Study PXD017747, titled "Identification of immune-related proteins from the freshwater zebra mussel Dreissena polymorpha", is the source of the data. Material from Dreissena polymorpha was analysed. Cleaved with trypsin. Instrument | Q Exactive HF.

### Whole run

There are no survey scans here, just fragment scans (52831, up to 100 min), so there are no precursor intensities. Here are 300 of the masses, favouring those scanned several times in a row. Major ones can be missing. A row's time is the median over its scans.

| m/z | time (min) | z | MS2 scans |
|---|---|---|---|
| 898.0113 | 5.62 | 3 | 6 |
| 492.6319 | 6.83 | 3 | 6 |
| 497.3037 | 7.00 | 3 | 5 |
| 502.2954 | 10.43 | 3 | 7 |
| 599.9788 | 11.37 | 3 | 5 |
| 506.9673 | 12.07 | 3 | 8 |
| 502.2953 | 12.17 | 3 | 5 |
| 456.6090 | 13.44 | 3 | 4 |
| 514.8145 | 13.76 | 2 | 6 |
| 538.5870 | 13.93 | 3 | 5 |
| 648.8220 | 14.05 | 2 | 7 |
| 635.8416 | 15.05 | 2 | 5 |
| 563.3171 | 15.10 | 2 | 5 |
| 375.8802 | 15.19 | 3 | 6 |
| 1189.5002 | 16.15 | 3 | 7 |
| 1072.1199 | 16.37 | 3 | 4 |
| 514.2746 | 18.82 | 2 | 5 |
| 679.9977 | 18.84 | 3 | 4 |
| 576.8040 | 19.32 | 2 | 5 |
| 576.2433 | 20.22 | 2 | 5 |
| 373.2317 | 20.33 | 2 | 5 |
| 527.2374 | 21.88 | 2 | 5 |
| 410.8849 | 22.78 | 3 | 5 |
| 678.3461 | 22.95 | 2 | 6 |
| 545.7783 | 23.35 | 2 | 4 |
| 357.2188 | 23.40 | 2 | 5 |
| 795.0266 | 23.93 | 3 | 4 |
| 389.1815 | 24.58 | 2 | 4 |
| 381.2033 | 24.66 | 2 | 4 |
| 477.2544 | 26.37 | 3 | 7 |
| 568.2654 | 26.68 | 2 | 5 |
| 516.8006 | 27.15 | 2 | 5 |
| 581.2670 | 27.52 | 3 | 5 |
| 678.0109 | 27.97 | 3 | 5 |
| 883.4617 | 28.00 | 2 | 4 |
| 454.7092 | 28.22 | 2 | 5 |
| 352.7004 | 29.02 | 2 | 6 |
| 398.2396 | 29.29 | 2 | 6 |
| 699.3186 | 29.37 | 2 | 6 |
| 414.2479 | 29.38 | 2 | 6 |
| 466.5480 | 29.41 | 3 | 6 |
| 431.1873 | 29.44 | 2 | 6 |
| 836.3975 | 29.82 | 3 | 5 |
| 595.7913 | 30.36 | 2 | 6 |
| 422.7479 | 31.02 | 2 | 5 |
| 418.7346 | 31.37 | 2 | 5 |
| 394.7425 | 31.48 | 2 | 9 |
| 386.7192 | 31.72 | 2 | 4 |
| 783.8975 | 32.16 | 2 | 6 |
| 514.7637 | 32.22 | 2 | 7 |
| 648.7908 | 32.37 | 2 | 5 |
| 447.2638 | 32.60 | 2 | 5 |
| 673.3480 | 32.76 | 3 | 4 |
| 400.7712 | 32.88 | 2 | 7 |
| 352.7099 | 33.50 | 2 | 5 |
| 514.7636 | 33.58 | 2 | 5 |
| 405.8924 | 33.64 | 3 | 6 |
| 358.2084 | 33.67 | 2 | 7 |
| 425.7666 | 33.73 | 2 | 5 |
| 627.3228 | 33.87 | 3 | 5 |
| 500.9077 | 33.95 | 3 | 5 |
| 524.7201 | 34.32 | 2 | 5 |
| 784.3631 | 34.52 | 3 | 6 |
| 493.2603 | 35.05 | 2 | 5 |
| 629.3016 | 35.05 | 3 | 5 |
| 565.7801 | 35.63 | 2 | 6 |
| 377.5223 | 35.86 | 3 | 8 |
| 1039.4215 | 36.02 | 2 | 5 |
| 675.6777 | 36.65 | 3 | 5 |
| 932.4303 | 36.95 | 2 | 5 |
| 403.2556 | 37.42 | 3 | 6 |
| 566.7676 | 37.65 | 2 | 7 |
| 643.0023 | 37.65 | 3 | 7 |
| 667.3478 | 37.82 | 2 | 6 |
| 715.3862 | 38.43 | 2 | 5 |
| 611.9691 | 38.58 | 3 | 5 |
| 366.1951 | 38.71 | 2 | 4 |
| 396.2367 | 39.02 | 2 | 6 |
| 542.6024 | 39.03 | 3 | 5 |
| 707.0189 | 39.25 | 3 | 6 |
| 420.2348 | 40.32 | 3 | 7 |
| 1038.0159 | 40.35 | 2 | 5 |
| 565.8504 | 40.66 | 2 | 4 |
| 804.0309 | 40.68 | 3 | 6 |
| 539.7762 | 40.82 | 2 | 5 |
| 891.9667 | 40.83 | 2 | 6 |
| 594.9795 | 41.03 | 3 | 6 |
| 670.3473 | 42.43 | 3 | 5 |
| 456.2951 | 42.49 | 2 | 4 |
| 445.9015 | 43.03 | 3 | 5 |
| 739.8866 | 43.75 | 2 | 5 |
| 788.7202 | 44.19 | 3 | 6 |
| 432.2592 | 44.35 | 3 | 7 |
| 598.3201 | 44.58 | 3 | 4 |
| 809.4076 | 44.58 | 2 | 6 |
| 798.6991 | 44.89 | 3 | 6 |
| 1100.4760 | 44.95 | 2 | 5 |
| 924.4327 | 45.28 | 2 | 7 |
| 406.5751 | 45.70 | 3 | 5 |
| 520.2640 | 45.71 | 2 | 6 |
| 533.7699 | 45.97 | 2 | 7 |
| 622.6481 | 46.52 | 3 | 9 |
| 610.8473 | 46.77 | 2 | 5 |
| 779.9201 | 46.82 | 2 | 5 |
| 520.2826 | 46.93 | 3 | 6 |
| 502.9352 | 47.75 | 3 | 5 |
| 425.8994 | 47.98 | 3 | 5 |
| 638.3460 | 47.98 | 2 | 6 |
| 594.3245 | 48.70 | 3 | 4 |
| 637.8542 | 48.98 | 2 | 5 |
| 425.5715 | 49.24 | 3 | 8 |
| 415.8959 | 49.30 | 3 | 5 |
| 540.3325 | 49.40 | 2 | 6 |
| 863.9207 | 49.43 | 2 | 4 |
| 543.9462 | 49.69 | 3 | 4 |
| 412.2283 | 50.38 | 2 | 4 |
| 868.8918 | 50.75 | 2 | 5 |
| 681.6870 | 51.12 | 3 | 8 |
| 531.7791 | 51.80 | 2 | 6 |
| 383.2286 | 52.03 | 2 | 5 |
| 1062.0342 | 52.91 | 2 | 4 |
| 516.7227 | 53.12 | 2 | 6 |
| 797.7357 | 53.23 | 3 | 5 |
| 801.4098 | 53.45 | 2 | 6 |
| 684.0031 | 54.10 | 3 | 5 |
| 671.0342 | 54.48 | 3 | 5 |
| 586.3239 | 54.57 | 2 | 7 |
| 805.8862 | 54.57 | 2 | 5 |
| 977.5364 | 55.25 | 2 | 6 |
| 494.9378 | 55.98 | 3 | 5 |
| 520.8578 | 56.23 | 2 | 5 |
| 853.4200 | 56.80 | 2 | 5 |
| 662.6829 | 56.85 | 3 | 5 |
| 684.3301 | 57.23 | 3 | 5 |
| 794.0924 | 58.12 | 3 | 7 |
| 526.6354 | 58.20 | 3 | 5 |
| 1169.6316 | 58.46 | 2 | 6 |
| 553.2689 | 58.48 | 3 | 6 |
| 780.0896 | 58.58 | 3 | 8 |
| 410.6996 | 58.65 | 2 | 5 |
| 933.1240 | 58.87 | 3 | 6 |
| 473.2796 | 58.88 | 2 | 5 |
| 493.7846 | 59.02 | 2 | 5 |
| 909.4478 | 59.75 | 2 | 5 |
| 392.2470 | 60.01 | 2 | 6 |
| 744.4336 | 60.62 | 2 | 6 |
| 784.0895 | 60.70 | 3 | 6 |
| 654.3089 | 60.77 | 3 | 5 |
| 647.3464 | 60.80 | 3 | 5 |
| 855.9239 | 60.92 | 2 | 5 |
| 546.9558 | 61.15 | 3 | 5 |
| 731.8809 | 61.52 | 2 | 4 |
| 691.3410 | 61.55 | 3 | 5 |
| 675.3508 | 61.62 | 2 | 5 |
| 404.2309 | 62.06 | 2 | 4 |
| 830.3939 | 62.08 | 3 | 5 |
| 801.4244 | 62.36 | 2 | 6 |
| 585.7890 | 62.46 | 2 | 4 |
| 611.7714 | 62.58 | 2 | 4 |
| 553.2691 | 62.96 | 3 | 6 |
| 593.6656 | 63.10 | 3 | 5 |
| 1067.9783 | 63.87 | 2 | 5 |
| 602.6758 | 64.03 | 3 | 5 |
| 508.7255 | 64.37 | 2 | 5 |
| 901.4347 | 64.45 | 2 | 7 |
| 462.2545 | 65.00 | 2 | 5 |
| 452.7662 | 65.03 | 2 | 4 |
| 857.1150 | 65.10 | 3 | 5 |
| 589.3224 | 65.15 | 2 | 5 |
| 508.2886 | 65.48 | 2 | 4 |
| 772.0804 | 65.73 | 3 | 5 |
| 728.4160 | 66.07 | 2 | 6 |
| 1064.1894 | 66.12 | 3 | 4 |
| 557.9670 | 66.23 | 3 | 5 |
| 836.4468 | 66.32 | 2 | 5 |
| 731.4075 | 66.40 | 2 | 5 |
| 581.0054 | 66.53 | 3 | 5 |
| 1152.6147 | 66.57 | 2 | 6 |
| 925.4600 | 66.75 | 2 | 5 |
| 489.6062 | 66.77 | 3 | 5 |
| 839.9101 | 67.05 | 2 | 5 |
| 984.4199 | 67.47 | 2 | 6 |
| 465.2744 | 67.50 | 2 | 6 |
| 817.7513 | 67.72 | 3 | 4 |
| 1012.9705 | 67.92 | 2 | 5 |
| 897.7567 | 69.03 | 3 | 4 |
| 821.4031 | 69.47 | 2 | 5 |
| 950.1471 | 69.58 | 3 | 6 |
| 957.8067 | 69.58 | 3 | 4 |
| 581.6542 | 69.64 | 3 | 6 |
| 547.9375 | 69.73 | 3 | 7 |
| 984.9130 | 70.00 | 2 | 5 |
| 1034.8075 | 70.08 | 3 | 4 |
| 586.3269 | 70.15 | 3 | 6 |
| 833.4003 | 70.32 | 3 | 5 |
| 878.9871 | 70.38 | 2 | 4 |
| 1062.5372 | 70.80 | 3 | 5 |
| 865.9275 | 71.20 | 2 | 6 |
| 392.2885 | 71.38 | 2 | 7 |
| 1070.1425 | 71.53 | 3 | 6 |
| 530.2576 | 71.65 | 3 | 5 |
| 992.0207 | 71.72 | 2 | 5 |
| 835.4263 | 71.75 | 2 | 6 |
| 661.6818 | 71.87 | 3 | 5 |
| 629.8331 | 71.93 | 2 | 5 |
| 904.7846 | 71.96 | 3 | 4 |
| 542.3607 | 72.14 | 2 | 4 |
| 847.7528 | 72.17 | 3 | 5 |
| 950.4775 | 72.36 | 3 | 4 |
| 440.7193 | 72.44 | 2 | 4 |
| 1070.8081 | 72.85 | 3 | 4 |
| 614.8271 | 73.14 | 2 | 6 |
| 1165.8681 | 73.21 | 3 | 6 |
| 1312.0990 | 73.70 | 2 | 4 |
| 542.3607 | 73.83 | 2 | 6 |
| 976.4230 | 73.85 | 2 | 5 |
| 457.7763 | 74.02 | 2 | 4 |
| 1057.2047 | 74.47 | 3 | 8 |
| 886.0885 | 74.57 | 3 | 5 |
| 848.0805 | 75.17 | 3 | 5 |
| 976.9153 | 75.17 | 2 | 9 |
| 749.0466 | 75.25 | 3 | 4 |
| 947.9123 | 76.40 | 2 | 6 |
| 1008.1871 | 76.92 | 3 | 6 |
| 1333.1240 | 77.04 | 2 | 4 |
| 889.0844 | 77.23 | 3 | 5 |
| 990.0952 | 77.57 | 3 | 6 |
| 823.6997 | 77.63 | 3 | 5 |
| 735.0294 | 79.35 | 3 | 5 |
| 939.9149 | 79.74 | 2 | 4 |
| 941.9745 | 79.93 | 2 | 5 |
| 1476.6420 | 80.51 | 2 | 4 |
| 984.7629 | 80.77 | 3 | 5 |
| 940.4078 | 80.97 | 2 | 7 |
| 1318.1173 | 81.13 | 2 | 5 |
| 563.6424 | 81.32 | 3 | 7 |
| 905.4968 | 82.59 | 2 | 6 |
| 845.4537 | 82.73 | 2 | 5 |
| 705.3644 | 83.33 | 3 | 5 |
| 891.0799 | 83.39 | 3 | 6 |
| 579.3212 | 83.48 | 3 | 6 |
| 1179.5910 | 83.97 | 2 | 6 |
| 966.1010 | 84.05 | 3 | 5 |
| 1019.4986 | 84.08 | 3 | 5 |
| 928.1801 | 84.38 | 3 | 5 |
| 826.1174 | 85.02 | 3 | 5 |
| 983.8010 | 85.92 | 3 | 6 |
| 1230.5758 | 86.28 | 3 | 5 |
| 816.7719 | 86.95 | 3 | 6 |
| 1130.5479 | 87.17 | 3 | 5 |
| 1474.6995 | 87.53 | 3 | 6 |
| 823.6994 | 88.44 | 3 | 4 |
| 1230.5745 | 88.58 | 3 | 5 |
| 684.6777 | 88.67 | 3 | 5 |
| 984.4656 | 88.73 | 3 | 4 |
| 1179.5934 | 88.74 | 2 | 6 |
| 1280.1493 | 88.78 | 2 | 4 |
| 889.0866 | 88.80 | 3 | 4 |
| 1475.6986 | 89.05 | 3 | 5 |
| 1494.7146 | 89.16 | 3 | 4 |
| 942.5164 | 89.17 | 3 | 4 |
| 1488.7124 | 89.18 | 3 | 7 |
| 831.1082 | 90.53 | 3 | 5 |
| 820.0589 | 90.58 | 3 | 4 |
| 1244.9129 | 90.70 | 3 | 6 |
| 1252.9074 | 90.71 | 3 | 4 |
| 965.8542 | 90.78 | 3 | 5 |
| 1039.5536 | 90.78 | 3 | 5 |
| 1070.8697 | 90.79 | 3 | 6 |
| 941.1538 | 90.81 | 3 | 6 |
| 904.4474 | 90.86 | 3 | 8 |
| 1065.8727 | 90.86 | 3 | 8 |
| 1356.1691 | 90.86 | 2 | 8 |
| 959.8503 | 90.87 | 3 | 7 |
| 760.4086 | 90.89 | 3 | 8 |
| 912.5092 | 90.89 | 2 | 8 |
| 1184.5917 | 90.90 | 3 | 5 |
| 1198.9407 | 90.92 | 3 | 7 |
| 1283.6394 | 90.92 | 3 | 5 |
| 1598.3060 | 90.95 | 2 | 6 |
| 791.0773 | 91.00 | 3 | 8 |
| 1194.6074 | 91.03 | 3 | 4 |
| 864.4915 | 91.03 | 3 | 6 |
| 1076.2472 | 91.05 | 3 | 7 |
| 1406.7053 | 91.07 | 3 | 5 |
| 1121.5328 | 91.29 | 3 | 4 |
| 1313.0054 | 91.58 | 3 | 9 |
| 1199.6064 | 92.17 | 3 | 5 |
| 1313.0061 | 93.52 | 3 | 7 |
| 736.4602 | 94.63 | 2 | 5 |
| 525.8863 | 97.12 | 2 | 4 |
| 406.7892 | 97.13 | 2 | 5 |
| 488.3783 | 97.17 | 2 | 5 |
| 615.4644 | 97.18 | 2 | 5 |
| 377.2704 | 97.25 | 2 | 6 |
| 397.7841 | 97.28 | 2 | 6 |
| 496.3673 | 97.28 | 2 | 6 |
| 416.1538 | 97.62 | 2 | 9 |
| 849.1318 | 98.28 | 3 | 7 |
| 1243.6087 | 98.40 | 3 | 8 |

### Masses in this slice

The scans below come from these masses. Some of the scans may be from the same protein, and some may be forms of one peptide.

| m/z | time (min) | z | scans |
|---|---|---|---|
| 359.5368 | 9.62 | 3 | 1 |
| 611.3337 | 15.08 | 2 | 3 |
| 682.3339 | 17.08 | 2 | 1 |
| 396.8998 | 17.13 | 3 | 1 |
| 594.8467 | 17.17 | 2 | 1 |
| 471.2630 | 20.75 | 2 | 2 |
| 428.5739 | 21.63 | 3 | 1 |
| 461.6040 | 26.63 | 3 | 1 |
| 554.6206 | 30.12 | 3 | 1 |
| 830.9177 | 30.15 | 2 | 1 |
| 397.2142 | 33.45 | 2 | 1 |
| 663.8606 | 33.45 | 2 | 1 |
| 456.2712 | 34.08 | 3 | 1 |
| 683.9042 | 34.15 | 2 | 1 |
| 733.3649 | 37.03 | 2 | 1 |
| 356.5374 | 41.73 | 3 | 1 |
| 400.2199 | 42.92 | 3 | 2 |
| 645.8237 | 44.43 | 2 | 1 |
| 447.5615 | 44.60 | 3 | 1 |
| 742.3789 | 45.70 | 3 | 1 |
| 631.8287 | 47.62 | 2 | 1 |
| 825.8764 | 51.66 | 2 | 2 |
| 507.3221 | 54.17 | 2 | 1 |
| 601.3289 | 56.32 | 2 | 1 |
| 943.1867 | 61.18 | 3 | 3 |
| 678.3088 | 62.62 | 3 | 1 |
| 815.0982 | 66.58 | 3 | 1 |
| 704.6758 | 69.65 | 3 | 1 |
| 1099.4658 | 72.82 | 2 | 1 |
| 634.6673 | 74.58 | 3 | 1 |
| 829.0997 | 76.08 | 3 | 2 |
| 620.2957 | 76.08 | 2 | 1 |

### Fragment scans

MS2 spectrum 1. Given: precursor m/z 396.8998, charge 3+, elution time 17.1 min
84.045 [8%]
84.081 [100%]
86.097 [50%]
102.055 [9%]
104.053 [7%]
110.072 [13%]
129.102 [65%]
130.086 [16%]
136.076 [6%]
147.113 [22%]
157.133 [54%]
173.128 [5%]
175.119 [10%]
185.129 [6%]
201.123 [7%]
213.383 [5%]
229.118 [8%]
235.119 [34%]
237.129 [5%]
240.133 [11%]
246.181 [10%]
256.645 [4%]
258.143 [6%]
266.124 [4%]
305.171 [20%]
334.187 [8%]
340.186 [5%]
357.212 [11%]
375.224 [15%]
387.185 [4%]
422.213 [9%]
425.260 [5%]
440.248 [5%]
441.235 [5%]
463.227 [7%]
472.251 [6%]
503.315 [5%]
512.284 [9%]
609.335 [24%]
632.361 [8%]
Annotated peaks:
- y1 +K, 147.113
- y2 +V, 246.181
- y3 +E, 375.224
- y4 +K, 503.315
- y5 +E, 632.361
- b3 +KLD, 357.212
- y1-H2O, 129.102
- y1-NH3, 130.086
- b3-NH3, 340.186
- b4-H2O, 440.248
- b4-NH3, 441.235
- internal EKE, 387.185
- Imm-E-H2O, 84.045
- Imm-K-NH3, 84.081
- Imm-L/I, 86.097
- Imm-E, 102.055
Candidate peptides:
#1 KLDTVEKEVK (99%)

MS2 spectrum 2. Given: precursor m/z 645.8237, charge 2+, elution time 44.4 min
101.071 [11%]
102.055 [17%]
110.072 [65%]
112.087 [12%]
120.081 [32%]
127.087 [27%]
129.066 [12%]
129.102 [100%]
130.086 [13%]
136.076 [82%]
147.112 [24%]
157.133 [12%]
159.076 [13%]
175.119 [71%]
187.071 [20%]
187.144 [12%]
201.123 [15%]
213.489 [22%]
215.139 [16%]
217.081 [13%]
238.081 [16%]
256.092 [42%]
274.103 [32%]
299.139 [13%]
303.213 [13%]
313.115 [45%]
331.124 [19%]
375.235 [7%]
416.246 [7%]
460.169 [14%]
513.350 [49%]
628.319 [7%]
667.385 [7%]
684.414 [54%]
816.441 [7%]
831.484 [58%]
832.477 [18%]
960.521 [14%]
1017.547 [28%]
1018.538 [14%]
Annotated peaks:
- y1 +K, 147.112
- y2 +R, 303.213
- y4 +PL, 513.350
- y6 +GN, 684.414
- y7 +F, 831.484
- y7^2, 416.246
- y8 +E, 960.521
- y9 +G, 1017.547
- b2 +(ac)-GS, 187.071
- b3 +S, 274.103
- b4 +G, 331.124
- b5 +E, 460.169
- y1-H2O, 129.102
- y1-NH3, 130.086
- y6-NH3, 667.385
- b3-H2O, 256.092
- b4-H2O, 313.115
- a2, 159.076
- Imm-E, 102.055
- Imm-R-NH3, 112.087
- Imm-F, 120.081
Candidate peptides:
#1 (ac)-GSSGEFGNPLRK (99%)

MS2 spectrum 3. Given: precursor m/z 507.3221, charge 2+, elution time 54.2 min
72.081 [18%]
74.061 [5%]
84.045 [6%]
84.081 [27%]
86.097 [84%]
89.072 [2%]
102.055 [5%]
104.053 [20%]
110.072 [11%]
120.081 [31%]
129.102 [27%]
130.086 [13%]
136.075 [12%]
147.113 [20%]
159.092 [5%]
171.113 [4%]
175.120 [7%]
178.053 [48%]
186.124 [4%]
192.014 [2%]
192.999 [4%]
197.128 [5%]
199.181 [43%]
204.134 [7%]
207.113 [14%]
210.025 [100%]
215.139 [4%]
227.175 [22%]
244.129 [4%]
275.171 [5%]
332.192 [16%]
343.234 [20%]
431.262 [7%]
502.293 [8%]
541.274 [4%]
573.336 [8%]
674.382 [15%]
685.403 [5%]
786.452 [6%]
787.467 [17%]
Annotated peaks:
- y1 +K, 147.113
- y2 +G, 204.134
- y3 +A, 275.171
- y4 +G, 332.192
- y5 +V, 431.262
- y6 +A, 502.293
- y7 +A, 573.336
- y8 +T, 674.382
- y9 +L, 787.467
- b2 +LL, 227.175
- y1-H2O, 129.102
- y1-NH3, 130.086
- y2-H2O, 186.124
- a2, 199.181
- internal AV, 171.113
- internal LT-H2O, 197.128
- internal LT, 215.139
- internal TAA, 244.129
- Imm-V, 72.081
- Imm-T, 74.061
- Imm-K-NH3, 84.081
- Imm-L/I, 86.097
Candidate peptides:
#1 LLLTAAVGAGK (99%)

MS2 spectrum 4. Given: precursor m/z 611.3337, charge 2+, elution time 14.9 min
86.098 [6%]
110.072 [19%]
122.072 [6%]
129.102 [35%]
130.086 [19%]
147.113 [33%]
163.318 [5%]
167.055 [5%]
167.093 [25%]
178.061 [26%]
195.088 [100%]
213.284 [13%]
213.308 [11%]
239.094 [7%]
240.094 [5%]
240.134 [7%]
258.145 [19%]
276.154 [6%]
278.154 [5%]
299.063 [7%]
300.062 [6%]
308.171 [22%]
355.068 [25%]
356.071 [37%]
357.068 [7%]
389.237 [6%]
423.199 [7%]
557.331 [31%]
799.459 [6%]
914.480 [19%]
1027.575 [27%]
Annotated peaks:
- y1 +K, 147.113
- y2 +E, 276.154
- y3 +L, 389.237
- y5 +PA, 557.331
- y7 +KN, 799.459
- y8 +D, 914.480
- y9 +L, 1027.575
- b2 +GH, 195.088
- b3 +L, 308.171
- b4 +D, 423.199
- y1-H2O, 129.102
- y1-NH3, 130.086
- y2-H2O, 258.145
- a2, 167.093
- Imm-L/I, 86.098
- Imm-H, 110.072
Candidate peptides:
#1 GHLDKNPALEK (99%)

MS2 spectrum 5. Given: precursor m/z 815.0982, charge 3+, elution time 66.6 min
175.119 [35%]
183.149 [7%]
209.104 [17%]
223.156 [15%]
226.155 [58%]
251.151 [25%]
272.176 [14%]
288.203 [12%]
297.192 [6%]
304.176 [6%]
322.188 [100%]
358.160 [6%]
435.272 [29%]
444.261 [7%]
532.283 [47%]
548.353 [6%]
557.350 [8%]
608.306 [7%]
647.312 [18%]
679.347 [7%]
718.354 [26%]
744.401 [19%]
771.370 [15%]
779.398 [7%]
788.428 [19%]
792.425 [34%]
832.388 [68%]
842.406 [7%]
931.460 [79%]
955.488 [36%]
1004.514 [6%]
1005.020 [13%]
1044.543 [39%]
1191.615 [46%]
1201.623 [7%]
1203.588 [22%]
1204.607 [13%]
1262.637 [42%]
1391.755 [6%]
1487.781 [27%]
Annotated peaks:
- y1 +R, 175.119
- y5, 532.283
- y6 +D, 647.312
- y7 +A, 718.354
- y8 +N, 832.388
- y9 +V, 931.460
- y10 +I, 1044.543
- y11 +F, 1191.615
- y12 +A, 1262.637
- y14 +PK, 1487.781
- y14^2, 744.401
- y18^2, 1004.514
- b3 +IAH, 322.188
- b4 +L, 435.272
- b5 +L, 548.353
- b7 +DE, 792.425
- b8 +Y, 955.488
- b3-H2O, 304.176
- internal AH, 209.104
- internal HL-CO, 223.156
- internal PK, 226.155
- internal HL, 251.151
- internal PKA, 297.192
- internal LDE, 358.160
- internal PKAF, 444.261
- y18^2 iso1, 1005.020
Candidate peptides:
#1 IAHLLDEYPKAFIVNADNVGSR at M+1 (99%)

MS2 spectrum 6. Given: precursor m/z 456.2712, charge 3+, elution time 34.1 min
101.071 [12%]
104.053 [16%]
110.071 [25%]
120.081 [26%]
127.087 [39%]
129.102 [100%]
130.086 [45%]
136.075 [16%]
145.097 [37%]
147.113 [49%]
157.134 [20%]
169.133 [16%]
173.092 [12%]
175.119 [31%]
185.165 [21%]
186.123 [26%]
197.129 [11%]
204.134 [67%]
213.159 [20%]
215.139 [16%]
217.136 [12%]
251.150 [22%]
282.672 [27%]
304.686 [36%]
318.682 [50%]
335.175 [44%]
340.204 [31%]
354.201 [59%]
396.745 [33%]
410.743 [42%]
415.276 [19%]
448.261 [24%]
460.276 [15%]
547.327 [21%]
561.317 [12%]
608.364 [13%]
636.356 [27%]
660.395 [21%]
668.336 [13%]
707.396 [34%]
Annotated peaks:
- y1 +K, 147.113
- y2 +G, 204.134
- y3 +M, 335.175
- y4 +L, 448.261
- y5 +V, 547.327
- b2 +TA, 173.092
- b6, 636.356
- b6^2, 318.682
- b7 +A, 707.396
- b7^2, 354.201
- b8^2 +I, 410.743
- b9^2 +V, 460.276
- y1-H2O, 129.102
- y1-NH3, 130.086
- y2-H2O, 186.123
- a2, 145.097
- a6, 608.364
- internal IV-CO, 185.165
- internal IV, 213.159
- Imm-M, 104.053
- Imm-H, 110.071
Candidate peptides:
#1 TALRGHAIVLMGK (99%)

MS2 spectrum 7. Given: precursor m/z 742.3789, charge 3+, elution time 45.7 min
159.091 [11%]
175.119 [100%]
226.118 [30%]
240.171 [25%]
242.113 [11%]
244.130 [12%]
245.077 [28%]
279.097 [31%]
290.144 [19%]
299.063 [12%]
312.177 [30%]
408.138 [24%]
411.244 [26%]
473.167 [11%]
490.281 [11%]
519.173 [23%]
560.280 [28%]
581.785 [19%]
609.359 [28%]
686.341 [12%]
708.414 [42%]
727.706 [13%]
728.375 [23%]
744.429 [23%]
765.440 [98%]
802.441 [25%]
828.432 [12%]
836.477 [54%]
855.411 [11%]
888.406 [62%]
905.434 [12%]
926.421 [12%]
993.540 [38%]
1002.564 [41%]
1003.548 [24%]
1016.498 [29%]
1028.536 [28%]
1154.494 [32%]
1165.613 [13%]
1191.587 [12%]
Annotated peaks: nothing assigned
Candidate peptides: no confident match

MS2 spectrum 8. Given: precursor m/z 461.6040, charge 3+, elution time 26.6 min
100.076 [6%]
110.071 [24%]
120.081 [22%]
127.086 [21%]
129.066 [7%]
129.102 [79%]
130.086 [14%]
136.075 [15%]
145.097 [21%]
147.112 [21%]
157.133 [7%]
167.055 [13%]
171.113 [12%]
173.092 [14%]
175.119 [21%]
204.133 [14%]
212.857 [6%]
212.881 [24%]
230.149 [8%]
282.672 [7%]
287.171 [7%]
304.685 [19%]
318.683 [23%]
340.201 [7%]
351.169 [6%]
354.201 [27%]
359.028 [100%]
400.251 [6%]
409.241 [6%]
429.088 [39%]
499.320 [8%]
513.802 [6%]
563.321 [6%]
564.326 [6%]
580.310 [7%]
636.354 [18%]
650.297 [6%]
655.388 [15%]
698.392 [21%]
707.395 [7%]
Compared with scan 6, this peptide measures about 16.00 Da heavier. Recurring here: scan 6's b2, b6, b6^2, b7, b7^2, y1 and y2. Shifted by that mass: scan 6's y3 to 351.169, y5 to 563.321.
Annotated peaks:
- y1 +K, 147.112
- y2 +G, 204.133
- y3 +M(ox), 351.169
- y5 +VL, 563.321
- b2 +TA, 173.092
- b6, 636.354
- b6^2, 318.683
- b7 +A, 707.395
- b7^2, 354.201
- y1-H2O, 129.102
- y1-NH3, 130.086
- y3-CH4SO, 287.171
- y4-CH4SO, 400.251
- y5-CH4SO, 499.320
- a2, 145.097
- Imm-H, 110.071
Candidate peptides:
#1 TALRGHAIVLM(ox)GK (99%)

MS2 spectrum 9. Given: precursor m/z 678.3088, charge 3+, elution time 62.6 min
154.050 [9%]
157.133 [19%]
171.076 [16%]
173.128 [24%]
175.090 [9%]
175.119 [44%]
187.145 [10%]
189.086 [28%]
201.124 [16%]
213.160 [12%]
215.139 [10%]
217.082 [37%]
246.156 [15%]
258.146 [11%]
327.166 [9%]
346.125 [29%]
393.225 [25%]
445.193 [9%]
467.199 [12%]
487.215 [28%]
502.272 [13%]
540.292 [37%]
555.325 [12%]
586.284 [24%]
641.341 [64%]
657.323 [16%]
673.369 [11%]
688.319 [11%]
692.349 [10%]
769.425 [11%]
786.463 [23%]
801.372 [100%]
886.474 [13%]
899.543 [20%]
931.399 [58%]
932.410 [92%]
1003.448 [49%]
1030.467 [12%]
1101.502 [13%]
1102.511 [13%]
Annotated peaks:
- y1 +R, 175.119
- y2 +A, 246.156
- y3 +F, 393.225
- y4 +F, 540.292
- y5 +T, 641.341
- y6 +C(cam), 801.372
- y7 +M, 932.410
- y8 +A, 1003.448
- y9 +V, 1102.511
- b2 +SE, 217.082
- b3 +E, 346.125
- b4 +V, 445.193
- b6 +KD, 688.319
- b9 +GGE, 931.399
- b10 +V, 1030.467
- b11 +A, 1101.502
- a2, 189.086
Candidate peptides:
#1 SEEVKDGGEVAMC(cam)TFFAR (99%)

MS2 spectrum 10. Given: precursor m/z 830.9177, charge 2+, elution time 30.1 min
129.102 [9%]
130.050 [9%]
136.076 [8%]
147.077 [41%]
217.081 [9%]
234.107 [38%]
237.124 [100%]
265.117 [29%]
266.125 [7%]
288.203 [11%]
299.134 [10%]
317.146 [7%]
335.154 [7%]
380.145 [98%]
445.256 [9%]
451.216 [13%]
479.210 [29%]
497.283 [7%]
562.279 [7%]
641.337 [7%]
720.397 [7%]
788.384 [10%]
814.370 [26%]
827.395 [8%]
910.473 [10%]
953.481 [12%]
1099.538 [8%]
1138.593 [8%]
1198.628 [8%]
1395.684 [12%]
Annotated peaks:
- y1 +Q, 147.077
- y2 +S, 234.107
- y3 +T, 335.154
- y6 +VGA, 562.279
- y8 +HQ, 827.395
- y12^2, 641.337
- b2 +TY, 265.117
- b3 +D, 380.145
- b4 +V, 479.210
- b9, 1099.538
- b10 +V, 1198.628
- y1-NH3, 130.050
- y2-NH3, 217.081
- y3-H2O, 317.146
- b8-H2O, 953.481
- a2, 237.124
- a4, 451.216
- internal HQ, 266.125
- Imm-Y, 136.076
Candidate peptides:
#1 TYDVINKHQVGATSQ (99%)

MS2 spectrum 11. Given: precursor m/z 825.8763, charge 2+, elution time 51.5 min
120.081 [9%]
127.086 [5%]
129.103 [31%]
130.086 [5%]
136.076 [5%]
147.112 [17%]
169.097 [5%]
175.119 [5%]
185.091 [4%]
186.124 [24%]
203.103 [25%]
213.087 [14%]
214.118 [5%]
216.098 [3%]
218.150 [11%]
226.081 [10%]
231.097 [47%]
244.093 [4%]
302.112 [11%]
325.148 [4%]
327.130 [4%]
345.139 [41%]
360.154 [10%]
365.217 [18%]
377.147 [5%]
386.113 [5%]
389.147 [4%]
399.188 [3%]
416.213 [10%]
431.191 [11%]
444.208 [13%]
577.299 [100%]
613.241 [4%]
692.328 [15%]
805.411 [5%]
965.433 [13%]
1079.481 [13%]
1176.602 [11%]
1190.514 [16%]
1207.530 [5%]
Annotated peaks:
- y1 +K, 147.112
- y2 +A, 218.150
- y3 +F, 365.217
- y5 +PD, 577.299
- y6 +D, 692.328
- y7 +L, 805.411
- y8 +C(cam), 965.433
- y9 +N, 1079.481
- y10 +Q, 1207.530
- b2 +TE, 231.097
- b3 +N, 345.139
- b4 +V, 444.208
- y1-H2O, 129.103
- y1-NH3, 130.086
- y10-NH3, 1190.514
- b2-H2O, 213.087
- b3-H2O, 327.130
- a2, 203.103
- a4, 416.213
- internal NV-CO, 186.124
- internal NV, 214.118
- internal EN-CO, 216.098
- internal EN-H2O, 226.081
- internal EN, 244.093
- internal PDF, 360.154
- internal C(cam)LD, 389.147
- internal PDFA, 431.191
- Imm-F, 120.081
Candidate peptides:
#1 TENVQNC(cam)LDPDFAK (99%)

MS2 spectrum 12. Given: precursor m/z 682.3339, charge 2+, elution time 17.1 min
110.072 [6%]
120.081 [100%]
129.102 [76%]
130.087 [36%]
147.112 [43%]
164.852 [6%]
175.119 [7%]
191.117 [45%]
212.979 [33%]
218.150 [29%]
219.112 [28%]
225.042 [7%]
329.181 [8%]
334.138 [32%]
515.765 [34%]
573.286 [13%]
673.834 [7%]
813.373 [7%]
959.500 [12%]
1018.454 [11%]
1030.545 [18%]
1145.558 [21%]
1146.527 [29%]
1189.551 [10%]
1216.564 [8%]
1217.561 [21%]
Annotated peaks:
- y1 +K, 147.112
- y2 +A, 218.150
- y8, 959.500
- y9 +A, 1030.545
- y9^2, 515.765
- y10 +D, 1145.558
- y10^2, 573.286
- b2 +FA, 219.112
- b3 +D, 334.138
- b9, 1018.454
- b10 +Q, 1146.527
- b11 +A, 1217.561
- y1-H2O, 129.102
- y1-NH3, 130.087
- y3-NH3, 329.181
- a2, 191.117
- prec-NH3^2, 673.834
- Imm-F, 120.081
Candidate peptides:
#1 FADAAQREEQAK (99%)

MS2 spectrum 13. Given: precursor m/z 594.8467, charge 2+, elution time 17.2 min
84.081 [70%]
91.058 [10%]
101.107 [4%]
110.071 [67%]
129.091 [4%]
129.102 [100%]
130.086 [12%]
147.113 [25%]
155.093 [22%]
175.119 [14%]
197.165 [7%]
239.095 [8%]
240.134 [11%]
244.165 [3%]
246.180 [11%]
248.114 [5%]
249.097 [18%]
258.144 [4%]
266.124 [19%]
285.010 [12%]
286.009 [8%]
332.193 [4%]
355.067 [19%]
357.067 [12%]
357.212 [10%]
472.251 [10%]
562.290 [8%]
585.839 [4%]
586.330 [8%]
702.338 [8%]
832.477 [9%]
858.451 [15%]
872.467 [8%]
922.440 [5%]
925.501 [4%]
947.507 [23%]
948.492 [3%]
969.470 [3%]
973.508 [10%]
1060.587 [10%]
The same neutral mass as scan 1, at another charge and at about the same time. The peaks in common include that scan's b3, y1 and y2.
Annotated peaks:
- y1 +K, 147.113
- y2 +V, 246.180
- y7, 832.477
- y8 +D, 947.507
- y9 +L, 1060.587
- b3 +KLD, 357.212
- b8^2, 472.251
- y1-H2O, 129.102
- y1-NH3, 130.086
- b8-H2O, 925.501
- a1, 101.107
- prec-H2O^2, 585.839
- prec-NH3^2, 586.330
- Imm-K-NH3, 84.081
Candidate peptides:
#1 KLDTVEKEVK (99%)

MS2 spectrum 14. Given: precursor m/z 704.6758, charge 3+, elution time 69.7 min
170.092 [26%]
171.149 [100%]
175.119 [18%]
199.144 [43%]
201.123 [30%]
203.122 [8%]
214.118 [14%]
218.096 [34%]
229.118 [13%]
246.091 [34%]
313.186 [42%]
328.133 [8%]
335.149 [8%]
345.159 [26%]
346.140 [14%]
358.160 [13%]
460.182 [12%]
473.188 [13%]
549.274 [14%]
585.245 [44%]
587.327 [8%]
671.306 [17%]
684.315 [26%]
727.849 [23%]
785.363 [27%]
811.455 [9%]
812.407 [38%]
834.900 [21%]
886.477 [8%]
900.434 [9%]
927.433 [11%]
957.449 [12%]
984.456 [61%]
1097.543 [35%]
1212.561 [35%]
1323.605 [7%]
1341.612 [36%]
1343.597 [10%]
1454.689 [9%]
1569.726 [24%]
Annotated peaks:
- y1 +R, 175.119
- y2 +C(cam), 335.149
- y4 +SY, 585.245
- y5 +V, 684.315
- y6 +K, 812.407
- y7 +D, 927.433
- y8 +G, 984.456
- y9 +L, 1097.543
- y9^2, 549.274
- y10 +D, 1212.561
- y11 +E, 1341.612
- y11^2, 671.306
- y12 +I, 1454.689
- y12^2, 727.849
- y13 +D, 1569.726
- y13^2, 785.363
- y14^2 +V, 834.900
- y16^2 +NM, 957.449
- b2 +VV, 199.144
- b3 +N, 313.186
- y11-H2O, 1323.605
- a2, 171.149
- internal DI-CO, 201.123
- internal VN, 214.118
- internal NM-CO, 218.096
- internal DI, 229.118
- internal NM, 246.091
- internal VNM, 345.159
- internal DIE, 358.160
- internal NMVD, 460.182
- internal DIED, 473.188
Candidate peptides:
#1 VVNMVDIEDLGDKVSYC(cam)R (99%)

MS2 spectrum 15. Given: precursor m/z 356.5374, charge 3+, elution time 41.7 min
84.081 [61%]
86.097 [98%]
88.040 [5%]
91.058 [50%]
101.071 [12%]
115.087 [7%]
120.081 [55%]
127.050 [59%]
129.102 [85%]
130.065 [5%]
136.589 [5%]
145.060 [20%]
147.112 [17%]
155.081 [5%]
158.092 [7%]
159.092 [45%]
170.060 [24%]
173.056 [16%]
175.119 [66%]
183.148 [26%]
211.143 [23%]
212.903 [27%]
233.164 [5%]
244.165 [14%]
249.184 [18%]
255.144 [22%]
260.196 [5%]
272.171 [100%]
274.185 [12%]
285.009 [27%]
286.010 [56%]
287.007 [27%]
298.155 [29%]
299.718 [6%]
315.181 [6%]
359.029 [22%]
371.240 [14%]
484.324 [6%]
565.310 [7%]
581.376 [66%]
Annotated peaks:
- y1 +R, 175.119
- y2 +P, 272.171
- y2^2, 136.589
- y3 +V, 371.240
- y4 +L, 484.324
- y5 +P, 581.376
- b2 +GD, 173.056
- y1-NH3, 158.092
- y2-NH3, 255.144
- a2, 145.060
- internal PL-CO, 183.148
- internal PL, 211.143
- internal WK, 315.181
- Imm-K-NH3, 84.081
- Imm-L/I, 86.097
- Imm-D, 88.040
- Imm-W, 159.092
Candidate peptides:
#1 GDWKPLVPR (75%)
#2 other (25%)

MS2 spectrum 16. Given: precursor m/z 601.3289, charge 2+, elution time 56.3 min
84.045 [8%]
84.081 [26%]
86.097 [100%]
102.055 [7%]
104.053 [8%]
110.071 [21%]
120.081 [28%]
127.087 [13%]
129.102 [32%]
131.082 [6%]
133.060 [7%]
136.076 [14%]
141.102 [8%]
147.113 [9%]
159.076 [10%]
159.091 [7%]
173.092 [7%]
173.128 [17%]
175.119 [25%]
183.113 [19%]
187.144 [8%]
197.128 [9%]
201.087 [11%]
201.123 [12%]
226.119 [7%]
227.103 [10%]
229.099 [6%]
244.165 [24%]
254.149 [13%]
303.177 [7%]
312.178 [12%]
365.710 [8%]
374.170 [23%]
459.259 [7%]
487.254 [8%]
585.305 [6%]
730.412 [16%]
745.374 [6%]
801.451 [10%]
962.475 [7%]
Annotated peaks:
- y1 +K, 147.113
- y2 +P, 244.165
- y6, 730.412
- y6^2, 365.710
- y7 +A, 801.451
- b2 +LS, 201.123
- y1-H2O, 129.102
- b2-H2O, 183.113
- b3-H2O, 254.149
- a2, 173.128
- internal SA-CO, 131.082
- internal SA, 159.076
- internal AE-CO, 173.092
- internal AE, 201.087
- internal PE, 227.103
- internal PEF, 374.170
- internal PEFI, 487.254
- Imm-E-H2O, 84.045
- Imm-K-NH3, 84.081
- Imm-L/I, 86.097
- Imm-E, 102.055
- Imm-F, 120.081
Candidate peptides:
#1 LSAEAPEFIPK (99%)

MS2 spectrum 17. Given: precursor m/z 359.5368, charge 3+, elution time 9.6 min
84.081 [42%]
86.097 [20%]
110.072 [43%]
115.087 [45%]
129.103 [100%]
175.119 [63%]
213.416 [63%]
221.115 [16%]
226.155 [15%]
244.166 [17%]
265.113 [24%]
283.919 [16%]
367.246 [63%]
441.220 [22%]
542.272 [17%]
Annotated peaks:
- y1 +R, 175.119
- y3 +HE, 441.220
- y3^2, 221.115
- y4 +T, 542.272
- b3 +RPL, 367.246
- Imm-L/I, 86.097
- Imm-H, 110.072
Candidate peptides:
#1 RPLPATHER (98%)

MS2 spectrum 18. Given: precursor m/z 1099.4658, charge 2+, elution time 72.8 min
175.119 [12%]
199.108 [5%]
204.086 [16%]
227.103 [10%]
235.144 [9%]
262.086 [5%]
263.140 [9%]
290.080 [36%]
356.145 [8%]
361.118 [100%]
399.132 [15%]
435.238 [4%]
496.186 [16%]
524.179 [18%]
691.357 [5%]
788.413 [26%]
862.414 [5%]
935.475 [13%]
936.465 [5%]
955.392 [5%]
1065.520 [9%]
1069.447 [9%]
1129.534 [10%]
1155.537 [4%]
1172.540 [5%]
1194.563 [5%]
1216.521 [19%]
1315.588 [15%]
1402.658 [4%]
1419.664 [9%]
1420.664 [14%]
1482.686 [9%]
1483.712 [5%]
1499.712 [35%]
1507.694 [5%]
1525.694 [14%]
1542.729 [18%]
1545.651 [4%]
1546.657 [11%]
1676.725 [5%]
Annotated peaks:
- y1 +R, 175.119
- y7, 955.392
- y8 +N, 1069.447
- y9 +F, 1216.521
- y10 +V, 1315.588
- y12 +TE, 1545.651
- y13 +M, 1676.725
- b2 +YV, 263.140
- a2, 235.144
- y12 iso1, 1546.657
Candidate peptides:
#1 YVEEMTEVFNSC(cam)QEFER at M+1 (99%)

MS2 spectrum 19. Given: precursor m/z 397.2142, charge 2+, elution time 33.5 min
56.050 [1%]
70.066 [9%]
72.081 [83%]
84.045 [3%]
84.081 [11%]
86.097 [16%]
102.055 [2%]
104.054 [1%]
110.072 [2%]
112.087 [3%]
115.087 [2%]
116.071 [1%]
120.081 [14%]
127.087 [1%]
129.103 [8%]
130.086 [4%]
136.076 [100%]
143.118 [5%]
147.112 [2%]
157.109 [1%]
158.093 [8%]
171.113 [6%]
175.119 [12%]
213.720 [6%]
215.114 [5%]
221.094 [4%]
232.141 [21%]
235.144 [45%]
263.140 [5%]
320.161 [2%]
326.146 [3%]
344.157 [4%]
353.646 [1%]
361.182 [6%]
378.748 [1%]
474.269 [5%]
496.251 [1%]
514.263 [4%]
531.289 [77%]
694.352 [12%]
Annotated peaks:
- y1 +R, 175.119
- y2 +G, 232.141
- y3 +E, 361.182
- y4 +L, 474.269
- y5 +G, 531.289
- y6 +Y, 694.352
- b2 +VY, 263.140
- b3 +G, 320.161
- y1-H2O, 157.109
- y1-NH3, 158.093
- y2-NH3, 215.114
- y3-NH3, 344.157
- y5-NH3, 514.263
- a2, 235.144
- internal GL-CO, 143.118
- internal GL, 171.113
- internal YG, 221.094
- Imm-V, 72.081
- Imm-E-H2O, 84.045
- Imm-L/I, 86.097
- Imm-E, 102.055
- Imm-R-NH3, 112.087
- Imm-Y, 136.076
Candidate peptides:
#1 VYGLEGR (99%)

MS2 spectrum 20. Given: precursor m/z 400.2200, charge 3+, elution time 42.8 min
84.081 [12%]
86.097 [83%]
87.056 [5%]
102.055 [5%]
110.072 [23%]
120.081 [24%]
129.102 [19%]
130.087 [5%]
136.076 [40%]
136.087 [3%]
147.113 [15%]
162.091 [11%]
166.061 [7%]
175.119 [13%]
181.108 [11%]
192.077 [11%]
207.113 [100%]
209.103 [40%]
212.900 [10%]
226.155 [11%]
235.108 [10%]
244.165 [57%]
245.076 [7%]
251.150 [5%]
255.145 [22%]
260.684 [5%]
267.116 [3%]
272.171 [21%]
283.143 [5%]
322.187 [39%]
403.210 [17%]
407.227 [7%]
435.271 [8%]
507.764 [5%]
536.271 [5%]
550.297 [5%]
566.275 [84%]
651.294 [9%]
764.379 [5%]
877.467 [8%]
Annotated peaks:
- y1 +K, 147.113
- y2 +P, 244.165
- y3 +Y, 407.227
- y4 +E, 536.271
- y5 +D, 651.294
- y6 +L, 764.379
- y7 +L, 877.467
- y8^2 +H, 507.764
- b3 +IAH, 322.187
- b4 +L, 435.271
- y1-H2O, 129.102
- y1-NH3, 130.087
- y2-H2O, 226.155
- Imm-K-NH3, 84.081
- Imm-L/I, 86.097
- Imm-E, 102.055
- Imm-H, 110.072
- Imm-Y, 136.076
Candidate peptides:
#1 IAHLLDEYPK (99%)

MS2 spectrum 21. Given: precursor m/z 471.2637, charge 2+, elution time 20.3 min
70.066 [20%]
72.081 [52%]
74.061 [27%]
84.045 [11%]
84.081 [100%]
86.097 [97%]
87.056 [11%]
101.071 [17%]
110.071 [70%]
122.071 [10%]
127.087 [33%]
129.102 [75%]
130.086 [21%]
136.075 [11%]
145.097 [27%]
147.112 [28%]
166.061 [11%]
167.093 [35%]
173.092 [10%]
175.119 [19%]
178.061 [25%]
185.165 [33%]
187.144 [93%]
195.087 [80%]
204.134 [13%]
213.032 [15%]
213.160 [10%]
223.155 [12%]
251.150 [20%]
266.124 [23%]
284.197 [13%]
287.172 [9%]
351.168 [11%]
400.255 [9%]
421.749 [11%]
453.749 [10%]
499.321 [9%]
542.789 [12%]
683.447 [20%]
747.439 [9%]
Compared with scan 8, this peptide measures about 441.28 Da lighter. Recurring here: scan 8's y1, y2 and y3. Shifted by that mass: that scan's b7 to 266.124 (b3 here).
Annotated peaks:
- y1 +K, 147.112
- y2 +G, 204.134
- y3 +M(ox), 351.168
- y7, 747.439
- b2 +GH, 195.087
- b3 +A, 266.124
- y1-H2O, 129.102
- y1-NH3, 130.086
- y3-CH4SO, 287.172
- y4-CH4SO, 400.255
- y5-CH4SO, 499.321
- y7-CH4SO, 683.447
- a2, 167.093
- internal AIV, 284.197
- Imm-V, 72.081
- Imm-K-NH3, 84.081
- Imm-L/I, 86.097
- Imm-H, 110.071
Candidate peptides:
#1 GHAIVLM(ox)GK (99%)

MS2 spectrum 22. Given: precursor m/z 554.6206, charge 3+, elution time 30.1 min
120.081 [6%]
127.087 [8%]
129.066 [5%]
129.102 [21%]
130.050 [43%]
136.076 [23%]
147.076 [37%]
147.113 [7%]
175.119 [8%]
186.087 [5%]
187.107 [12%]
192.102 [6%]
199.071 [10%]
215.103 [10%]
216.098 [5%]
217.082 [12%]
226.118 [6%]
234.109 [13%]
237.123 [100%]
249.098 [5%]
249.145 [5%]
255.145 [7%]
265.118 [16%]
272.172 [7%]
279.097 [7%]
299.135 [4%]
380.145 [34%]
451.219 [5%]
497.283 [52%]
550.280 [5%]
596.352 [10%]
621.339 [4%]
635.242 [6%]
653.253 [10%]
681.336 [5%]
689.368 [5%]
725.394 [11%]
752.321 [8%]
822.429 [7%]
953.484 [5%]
Annotated peaks:
- y1 +Q, 147.076
- y2 +S, 234.109
- b2 +TY, 265.118
- b3 +D, 380.145
- b9^2, 550.280
- y1-H2O, 129.066
- y1-NH3, 130.050
- y2-H2O, 216.098
- y2-NH3, 217.082
- b8-H2O, 953.484
- a2, 237.123
- internal DV-CO, 187.107
- internal DV, 215.103
- internal YD, 279.097
- Imm-Y, 136.076
Candidate peptides:
#1 TYDVINKHQVGATSQ at M+1 (80%)
#2 other (20%)

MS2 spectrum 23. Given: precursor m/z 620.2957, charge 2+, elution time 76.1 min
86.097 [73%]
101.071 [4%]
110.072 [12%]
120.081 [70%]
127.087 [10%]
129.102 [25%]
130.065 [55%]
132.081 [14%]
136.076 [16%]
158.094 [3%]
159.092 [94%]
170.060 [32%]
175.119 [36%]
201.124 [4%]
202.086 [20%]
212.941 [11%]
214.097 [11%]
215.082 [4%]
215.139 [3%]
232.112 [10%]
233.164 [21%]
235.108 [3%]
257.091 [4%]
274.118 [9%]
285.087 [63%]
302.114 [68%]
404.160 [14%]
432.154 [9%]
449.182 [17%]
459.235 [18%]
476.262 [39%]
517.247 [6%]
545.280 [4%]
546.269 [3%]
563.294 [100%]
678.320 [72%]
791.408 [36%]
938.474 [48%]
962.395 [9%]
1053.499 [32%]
Annotated peaks:
- y1 +R, 175.119
- y4 +PGF, 476.262
- y5 +S, 563.294
- y6 +D, 678.320
- y7 +I, 791.408
- y8 +F, 938.474
- y9 +D, 1053.499
- b2 +WD, 302.114
- b3 +F, 449.182
- y1-NH3, 158.094
- y4-NH3, 459.235
- y5-H2O, 545.280
- y5-NH3, 546.269
- a2, 274.118
- Imm-L/I, 86.097
- Imm-F, 120.081
- Imm-W, 159.092
Candidate peptides:
#1 WDFIDSPGFR (99%)

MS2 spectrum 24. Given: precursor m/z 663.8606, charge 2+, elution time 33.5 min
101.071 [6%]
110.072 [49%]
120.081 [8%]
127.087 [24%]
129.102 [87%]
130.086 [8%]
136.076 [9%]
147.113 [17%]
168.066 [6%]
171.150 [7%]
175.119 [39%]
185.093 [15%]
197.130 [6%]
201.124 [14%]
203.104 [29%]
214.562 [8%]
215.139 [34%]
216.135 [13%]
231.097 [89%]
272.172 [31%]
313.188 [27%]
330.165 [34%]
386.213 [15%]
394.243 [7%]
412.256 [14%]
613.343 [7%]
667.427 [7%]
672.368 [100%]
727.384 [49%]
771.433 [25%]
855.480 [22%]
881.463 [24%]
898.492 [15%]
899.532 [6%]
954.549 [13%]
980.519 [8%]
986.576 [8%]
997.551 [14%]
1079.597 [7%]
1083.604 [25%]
Annotated peaks:
- y1 +R, 175.119
- y2 +P, 272.172
- y3 +N, 386.213
- y5 +NL, 613.343
- y6 +N, 727.384
- y7 +K(carb), 898.492
- y8 +V, 997.551
- b2 +TE, 231.097
- b3 +V, 330.165
- y7-NH3, 881.463
- y8-NH3, 980.519
- y9-NH3, 1079.597
- a2, 203.104
Candidate peptides:
#1 TEVVK(carb)NNLNPR (90%)

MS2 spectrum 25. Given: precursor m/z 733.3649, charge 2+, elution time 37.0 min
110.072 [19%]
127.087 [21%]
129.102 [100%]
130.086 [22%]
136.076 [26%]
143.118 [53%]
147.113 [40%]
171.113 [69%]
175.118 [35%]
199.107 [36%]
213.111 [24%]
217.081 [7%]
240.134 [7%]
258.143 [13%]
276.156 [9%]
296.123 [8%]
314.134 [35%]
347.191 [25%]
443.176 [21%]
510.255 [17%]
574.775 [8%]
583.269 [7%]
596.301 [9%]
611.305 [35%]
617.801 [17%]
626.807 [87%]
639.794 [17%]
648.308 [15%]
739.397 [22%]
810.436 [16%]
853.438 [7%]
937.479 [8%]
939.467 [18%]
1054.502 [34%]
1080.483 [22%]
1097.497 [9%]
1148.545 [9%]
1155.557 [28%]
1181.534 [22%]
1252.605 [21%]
Annotated peaks: nothing assigned
Candidate peptides: unassigned

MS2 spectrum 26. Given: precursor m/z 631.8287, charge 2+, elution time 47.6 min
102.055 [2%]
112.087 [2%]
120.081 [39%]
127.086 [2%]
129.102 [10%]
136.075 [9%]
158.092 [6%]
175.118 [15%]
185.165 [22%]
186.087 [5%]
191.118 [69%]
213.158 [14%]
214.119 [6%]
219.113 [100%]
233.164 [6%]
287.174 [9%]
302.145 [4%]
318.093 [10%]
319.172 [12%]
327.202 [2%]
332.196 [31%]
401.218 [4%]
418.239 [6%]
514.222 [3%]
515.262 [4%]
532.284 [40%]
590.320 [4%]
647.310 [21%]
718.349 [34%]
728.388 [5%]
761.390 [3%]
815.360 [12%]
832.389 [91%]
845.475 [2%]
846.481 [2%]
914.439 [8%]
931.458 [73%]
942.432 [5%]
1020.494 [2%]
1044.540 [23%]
Annotated peaks:
- y1 +R, 175.118
- y3 +GS, 319.172
- y4 +V, 418.239
- y5 +N, 532.284
- y6 +D, 647.310
- y7 +A, 718.349
- y8 +N, 832.389
- y9 +V, 931.458
- y10 +I, 1044.540
- b2 +AF, 219.113
- b3 +I, 332.196
- y1-NH3, 158.092
- y3-NH3, 302.145
- y4-NH3, 401.218
- y8-NH3, 815.360
- y9-NH3, 914.439
- a2, 191.118
- internal IV-CO, 185.165
- internal NA, 186.087
- internal IV, 213.158
- internal VN, 214.119
- internal IVN, 327.202
- Imm-R-NH3, 112.087
- Imm-F, 120.081
Candidate peptides:
#1 AFIVNADNVGSR (99%)

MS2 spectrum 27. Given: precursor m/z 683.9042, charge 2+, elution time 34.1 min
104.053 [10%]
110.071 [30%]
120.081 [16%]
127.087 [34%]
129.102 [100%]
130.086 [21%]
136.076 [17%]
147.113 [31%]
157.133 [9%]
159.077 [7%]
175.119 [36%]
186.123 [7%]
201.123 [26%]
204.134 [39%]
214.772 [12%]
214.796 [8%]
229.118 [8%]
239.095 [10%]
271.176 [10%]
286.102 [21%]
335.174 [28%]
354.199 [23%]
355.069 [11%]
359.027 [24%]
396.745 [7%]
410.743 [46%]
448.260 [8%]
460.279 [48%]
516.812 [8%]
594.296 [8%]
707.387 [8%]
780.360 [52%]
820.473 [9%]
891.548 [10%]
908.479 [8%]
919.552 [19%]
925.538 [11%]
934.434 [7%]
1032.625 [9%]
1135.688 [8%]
Same neutral mass as scan 6, at another charge and at about the same time. The peaks in common include that scan's b7, b7^2, b8^2, b9^2, y1, y2, y3 and y4.
Annotated peaks:
- y1 +K, 147.113
- y2 +G, 204.134
- y3 +M, 335.174
- y4 +L, 448.260
- y9, 925.538
- b7, 707.387
- b7^2, 354.199
- b8 +I, 820.473
- b8^2, 410.743
- b9 +V, 919.552
- b9^2, 460.279
- b10 +L, 1032.625
- b10^2, 516.812
- y1-H2O, 129.102
- y1-NH3, 130.086
- y2-H2O, 186.123
- a9, 891.548
- Imm-M, 104.053
- Imm-H, 110.071
Candidate peptides:
#1 TALRGHAIVLMGK (99%)

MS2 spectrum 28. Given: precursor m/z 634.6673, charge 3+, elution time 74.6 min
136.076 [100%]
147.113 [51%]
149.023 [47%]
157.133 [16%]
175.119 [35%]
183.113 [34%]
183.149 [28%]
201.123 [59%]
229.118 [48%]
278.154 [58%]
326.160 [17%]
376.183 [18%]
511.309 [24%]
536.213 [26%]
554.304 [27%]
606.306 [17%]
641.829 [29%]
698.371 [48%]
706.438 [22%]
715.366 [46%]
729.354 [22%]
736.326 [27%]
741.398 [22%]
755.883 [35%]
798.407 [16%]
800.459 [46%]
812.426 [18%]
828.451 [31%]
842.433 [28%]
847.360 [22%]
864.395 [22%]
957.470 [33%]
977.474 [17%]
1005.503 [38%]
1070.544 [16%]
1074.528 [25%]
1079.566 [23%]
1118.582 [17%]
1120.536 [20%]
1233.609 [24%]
Annotated peaks:
- y1 +K, 147.113
- y4 +GGD, 376.183
- y5 +C(cam), 536.213
- y7 +SL, 736.326
- y8 +Q, 864.395
- y9 +L, 977.474
- y10 +P, 1074.528
- b5, 715.366
- b6 +L, 828.451
- y8-NH3, 847.360
- b2-NH3, 326.160
- a6, 800.459
Candidate peptides:
#1 WRPFQLPLQSLC(cam)GGDK (90%)

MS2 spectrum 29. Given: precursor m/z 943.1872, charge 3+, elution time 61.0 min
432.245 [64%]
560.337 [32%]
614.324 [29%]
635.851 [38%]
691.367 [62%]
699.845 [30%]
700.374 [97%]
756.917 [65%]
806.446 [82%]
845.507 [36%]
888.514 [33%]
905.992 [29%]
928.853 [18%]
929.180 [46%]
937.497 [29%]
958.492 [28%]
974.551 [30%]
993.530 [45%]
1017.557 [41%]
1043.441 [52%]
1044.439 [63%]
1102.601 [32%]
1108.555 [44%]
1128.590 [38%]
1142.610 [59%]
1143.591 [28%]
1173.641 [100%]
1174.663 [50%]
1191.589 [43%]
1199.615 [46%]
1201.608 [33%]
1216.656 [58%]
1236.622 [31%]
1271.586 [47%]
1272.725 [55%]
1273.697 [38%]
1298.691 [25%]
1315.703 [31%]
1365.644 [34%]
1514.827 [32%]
Annotated peaks: nothing assigned
Candidate peptides: unassigned

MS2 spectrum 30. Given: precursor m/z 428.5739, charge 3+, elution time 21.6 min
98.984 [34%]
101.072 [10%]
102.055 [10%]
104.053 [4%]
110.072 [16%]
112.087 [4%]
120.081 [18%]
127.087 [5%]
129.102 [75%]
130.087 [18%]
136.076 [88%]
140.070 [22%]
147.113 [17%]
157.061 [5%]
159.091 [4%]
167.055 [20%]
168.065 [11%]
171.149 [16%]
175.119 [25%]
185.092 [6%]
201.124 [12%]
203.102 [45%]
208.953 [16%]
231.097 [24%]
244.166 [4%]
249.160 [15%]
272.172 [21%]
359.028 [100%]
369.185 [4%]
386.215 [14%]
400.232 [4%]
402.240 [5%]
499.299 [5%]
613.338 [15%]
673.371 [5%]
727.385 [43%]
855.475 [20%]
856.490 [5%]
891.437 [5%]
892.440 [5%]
Against scan 24, the neutral mass is about 43.01 Da lighter. Shared peaks include that scan's b2, y1, y2, y3, y5 and y6. Moved by the same mass: that scan's y7 to 855.475.
Annotated peaks:
- y1 +R, 175.119
- y2 +P, 272.172
- y3 +N, 386.215
- y4 +L, 499.299
- y5 +N, 613.338
- y6 +N, 727.385
- y7 +K, 855.475
- b2 +TE, 231.097
- y3-NH3, 369.185
- a2, 203.102
- Imm-E, 102.055
- Imm-R-NH3, 112.087
Candidate peptides:
#1 TEVVKNNLNPR (99%)

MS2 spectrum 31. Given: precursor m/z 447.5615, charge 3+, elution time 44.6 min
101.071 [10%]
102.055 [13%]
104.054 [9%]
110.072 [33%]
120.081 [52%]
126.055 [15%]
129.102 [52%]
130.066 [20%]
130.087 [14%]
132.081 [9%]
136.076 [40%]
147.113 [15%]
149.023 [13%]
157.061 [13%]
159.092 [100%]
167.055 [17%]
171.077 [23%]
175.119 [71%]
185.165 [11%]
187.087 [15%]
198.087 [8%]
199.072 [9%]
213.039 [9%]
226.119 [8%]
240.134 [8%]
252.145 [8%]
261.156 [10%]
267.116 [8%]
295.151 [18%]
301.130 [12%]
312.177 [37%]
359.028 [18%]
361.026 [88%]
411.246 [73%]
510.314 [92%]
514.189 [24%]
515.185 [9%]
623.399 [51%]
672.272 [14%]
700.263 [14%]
Annotated peaks:
- y1 +R, 175.119
- y2 +H, 312.177
- y3 +V, 411.246
- y4 +V, 510.314
- y5 +L, 623.399
- y2-NH3, 295.151
- b2-H2O, 198.087
- b2-NH3, 199.072
- b6-H2O, 514.189
- b7-H2O, 700.263
- a1, 101.071
- internal GGW, 301.130
- Imm-H, 110.072
- Imm-W, 159.092
Candidate peptides:
#1 QSSDGGWLVVHR (90%)

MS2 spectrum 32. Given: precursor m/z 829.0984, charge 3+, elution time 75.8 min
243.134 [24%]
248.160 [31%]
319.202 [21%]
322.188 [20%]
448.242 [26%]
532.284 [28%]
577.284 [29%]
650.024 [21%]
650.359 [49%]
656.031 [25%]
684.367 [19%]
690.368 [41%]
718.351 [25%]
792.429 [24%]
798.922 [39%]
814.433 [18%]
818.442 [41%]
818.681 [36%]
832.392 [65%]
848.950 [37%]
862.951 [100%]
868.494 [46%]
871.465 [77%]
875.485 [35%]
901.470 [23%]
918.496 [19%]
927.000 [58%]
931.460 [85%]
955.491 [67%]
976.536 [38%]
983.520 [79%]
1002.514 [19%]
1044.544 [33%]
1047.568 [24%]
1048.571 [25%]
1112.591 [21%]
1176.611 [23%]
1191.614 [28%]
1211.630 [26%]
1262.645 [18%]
Compared with scan 26, the neutral mass is about 1222.63 Da heavier. The peaks in common include scan 26's y5, y7, y8, y9 and y10.
Annotated peaks:
- y5, 532.284
- y7 +AD, 718.351
- y8 +N, 832.392
- y9 +V, 931.460
- y10 +I, 1044.544
- y11 +F, 1191.614
- y12 +A, 1262.645
- b3 +IAH, 322.188
- b7, 792.429
- b8 +Y, 955.491
- b14-H2O^2, 818.442
Candidate peptides:
#1 IAHLLDEYPK(carb)AFIVNADNVGSR (90%)

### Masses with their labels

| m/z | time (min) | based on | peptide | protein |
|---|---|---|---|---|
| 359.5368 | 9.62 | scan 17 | RPLPATHER | MIF4G domain-containing protein (A0A9D4R036) |
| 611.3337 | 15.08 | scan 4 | GHLDKNPALEK | Large ribosomal subunit protein uL10 (A0A9D4HD77) |
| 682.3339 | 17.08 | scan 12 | FADAAQREEQAK | Copine-3 (A0A9D4E171) |
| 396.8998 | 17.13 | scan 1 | KLDTVEKEVK | Oligomycin sensitivity conferral protein (A0A9D4HQM4) |
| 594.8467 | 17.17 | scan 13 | KLDTVEKEVK | Oligomycin sensitivity conferral protein (A0A9D4HQM4) |
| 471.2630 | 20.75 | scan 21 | GHAIVLM(ox)GK | Large ribosomal subunit protein uL10 (A0A9D4HD77) |
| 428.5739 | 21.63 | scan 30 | TEVVKNNLNPR | Copine-3 (A0A9D4E171) |
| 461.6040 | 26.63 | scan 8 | TALRGHAIVLM(ox)GK | Large ribosomal subunit protein uL10 (A0A9D4HD77) |
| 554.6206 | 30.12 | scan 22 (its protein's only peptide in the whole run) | TYDVINKHQVGATSQ at M+1 (uncertain) | Uncharacterized protein (A0A9D3YQJ7), if the peptide is right (rests on one peptide) |
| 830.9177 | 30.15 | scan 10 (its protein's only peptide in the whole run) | TYDVINKHQVGATSQ | Uncharacterized protein (A0A9D3YQJ7) (rests on one peptide) |
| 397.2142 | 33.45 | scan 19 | VYGLEGR | Oligomycin sensitivity conferral protein (A0A9D4HQM4) |
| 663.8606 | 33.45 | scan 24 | TEVVK(carb)NNLNPR | Copine-3 (A0A9D4E171) |
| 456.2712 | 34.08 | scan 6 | TALRGHAIVLMGK | Large ribosomal subunit protein uL10 (A0A9D4HD77) |
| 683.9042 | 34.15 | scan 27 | TALRGHAIVLMGK | Large ribosomal subunit protein uL10 (A0A9D4HD77) |
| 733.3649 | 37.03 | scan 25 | unknown | - |
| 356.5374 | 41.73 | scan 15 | GDWKPLVPR (uncertain) | - |
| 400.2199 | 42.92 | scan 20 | IAHLLDEYPK | Large ribosomal subunit protein uL10 (A0A9D4HD77) |
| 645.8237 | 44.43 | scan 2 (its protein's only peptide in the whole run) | (ac)-GSSGEFGNPLRK | Rab6 (A0A9D4JC08) (rests on one peptide) |
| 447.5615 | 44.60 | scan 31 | QSSDGGWLVVHR | Copine-3 (A0A9D4E171) |
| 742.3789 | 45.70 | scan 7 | unknown | - |
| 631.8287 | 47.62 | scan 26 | AFIVNADNVGSR | Large ribosomal subunit protein uL10 (A0A9D4HD77) |
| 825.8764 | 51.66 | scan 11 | TENVQNC(cam)LDPDFAK | Copine-3 (A0A9D4E171) |
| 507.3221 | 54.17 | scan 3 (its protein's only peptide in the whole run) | LLLTAAVGAGK | Chitinase (A0A9D4LRT9) (rests on one peptide) |
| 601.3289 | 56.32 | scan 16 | LSAEAPEFIPK | MIF4G domain-containing protein (A0A9D4R036) |
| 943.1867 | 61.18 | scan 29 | unknown | - |
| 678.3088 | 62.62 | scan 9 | SEEVKDGGEVAMC(cam)TFFAR | Copine-3 (A0A9D4E171) |
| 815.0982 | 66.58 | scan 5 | IAHLLDEYPKAFIVNADNVGSR at M+1 | Large ribosomal subunit protein uL10 (A0A9D4HD77) |
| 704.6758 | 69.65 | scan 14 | VVNMVDIEDLGDKVSYC(cam)R | CDGSH iron-sulfur domain-containing protein 2 homologue (A0A9D4LNE3) |
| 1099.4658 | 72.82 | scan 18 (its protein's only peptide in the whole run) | YVEEMTEVFNSC(cam)QEFER at M+1 | Protein kinase C and casein kinase substrate in neurons protein 1 (A0A9D4MJ40) (rests on one peptide) |
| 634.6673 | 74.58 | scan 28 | WRPFQLPLQSLC(cam)GGDK | Copine-3 (A0A9D4E171) |
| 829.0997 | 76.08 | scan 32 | IAHLLDEYPK(carb)AFIVNADNVGSR | Large ribosomal subunit protein uL10 (A0A9D4HD77) |
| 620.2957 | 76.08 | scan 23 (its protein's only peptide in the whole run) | WDFIDSPGFR | Rab9 effector protein with kelch motifs (A0A9D4F6J6) (rests on one peptide) |

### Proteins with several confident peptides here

- Scans 1, 13 and 19: 2 peptides of Oligomycin sensitivity conferral protein (DPMN_053814, A0A9D4HQM4). These scans cover residues 30-36 and 50-59 of its 81 residues.
- Scans 4, 5, 6, 8, 20, 21, 26, 27 and 32: 6 peptides of Large ribosomal subunit protein uL10 (DPMN_072991, A0A9D4HD77). These scans cover residues 17-38, 45-57 and 67-77 of its 77 residues.
- Scans 9, 11, 12, 24, 28, 30 and 31: 6 peptides of Copine-3 (DPMN_171158, A0A9D4E171). These scans cover residues 48-61, 132-149, 169-207 and 405-416 of its 419 residues.
- Scans 16 and 17: 2 peptides of MIF4G domain-containing protein (DPMN_091574, A0A9D4R036). These scans cover residues 23-31 and 51-61 of its 461 residues.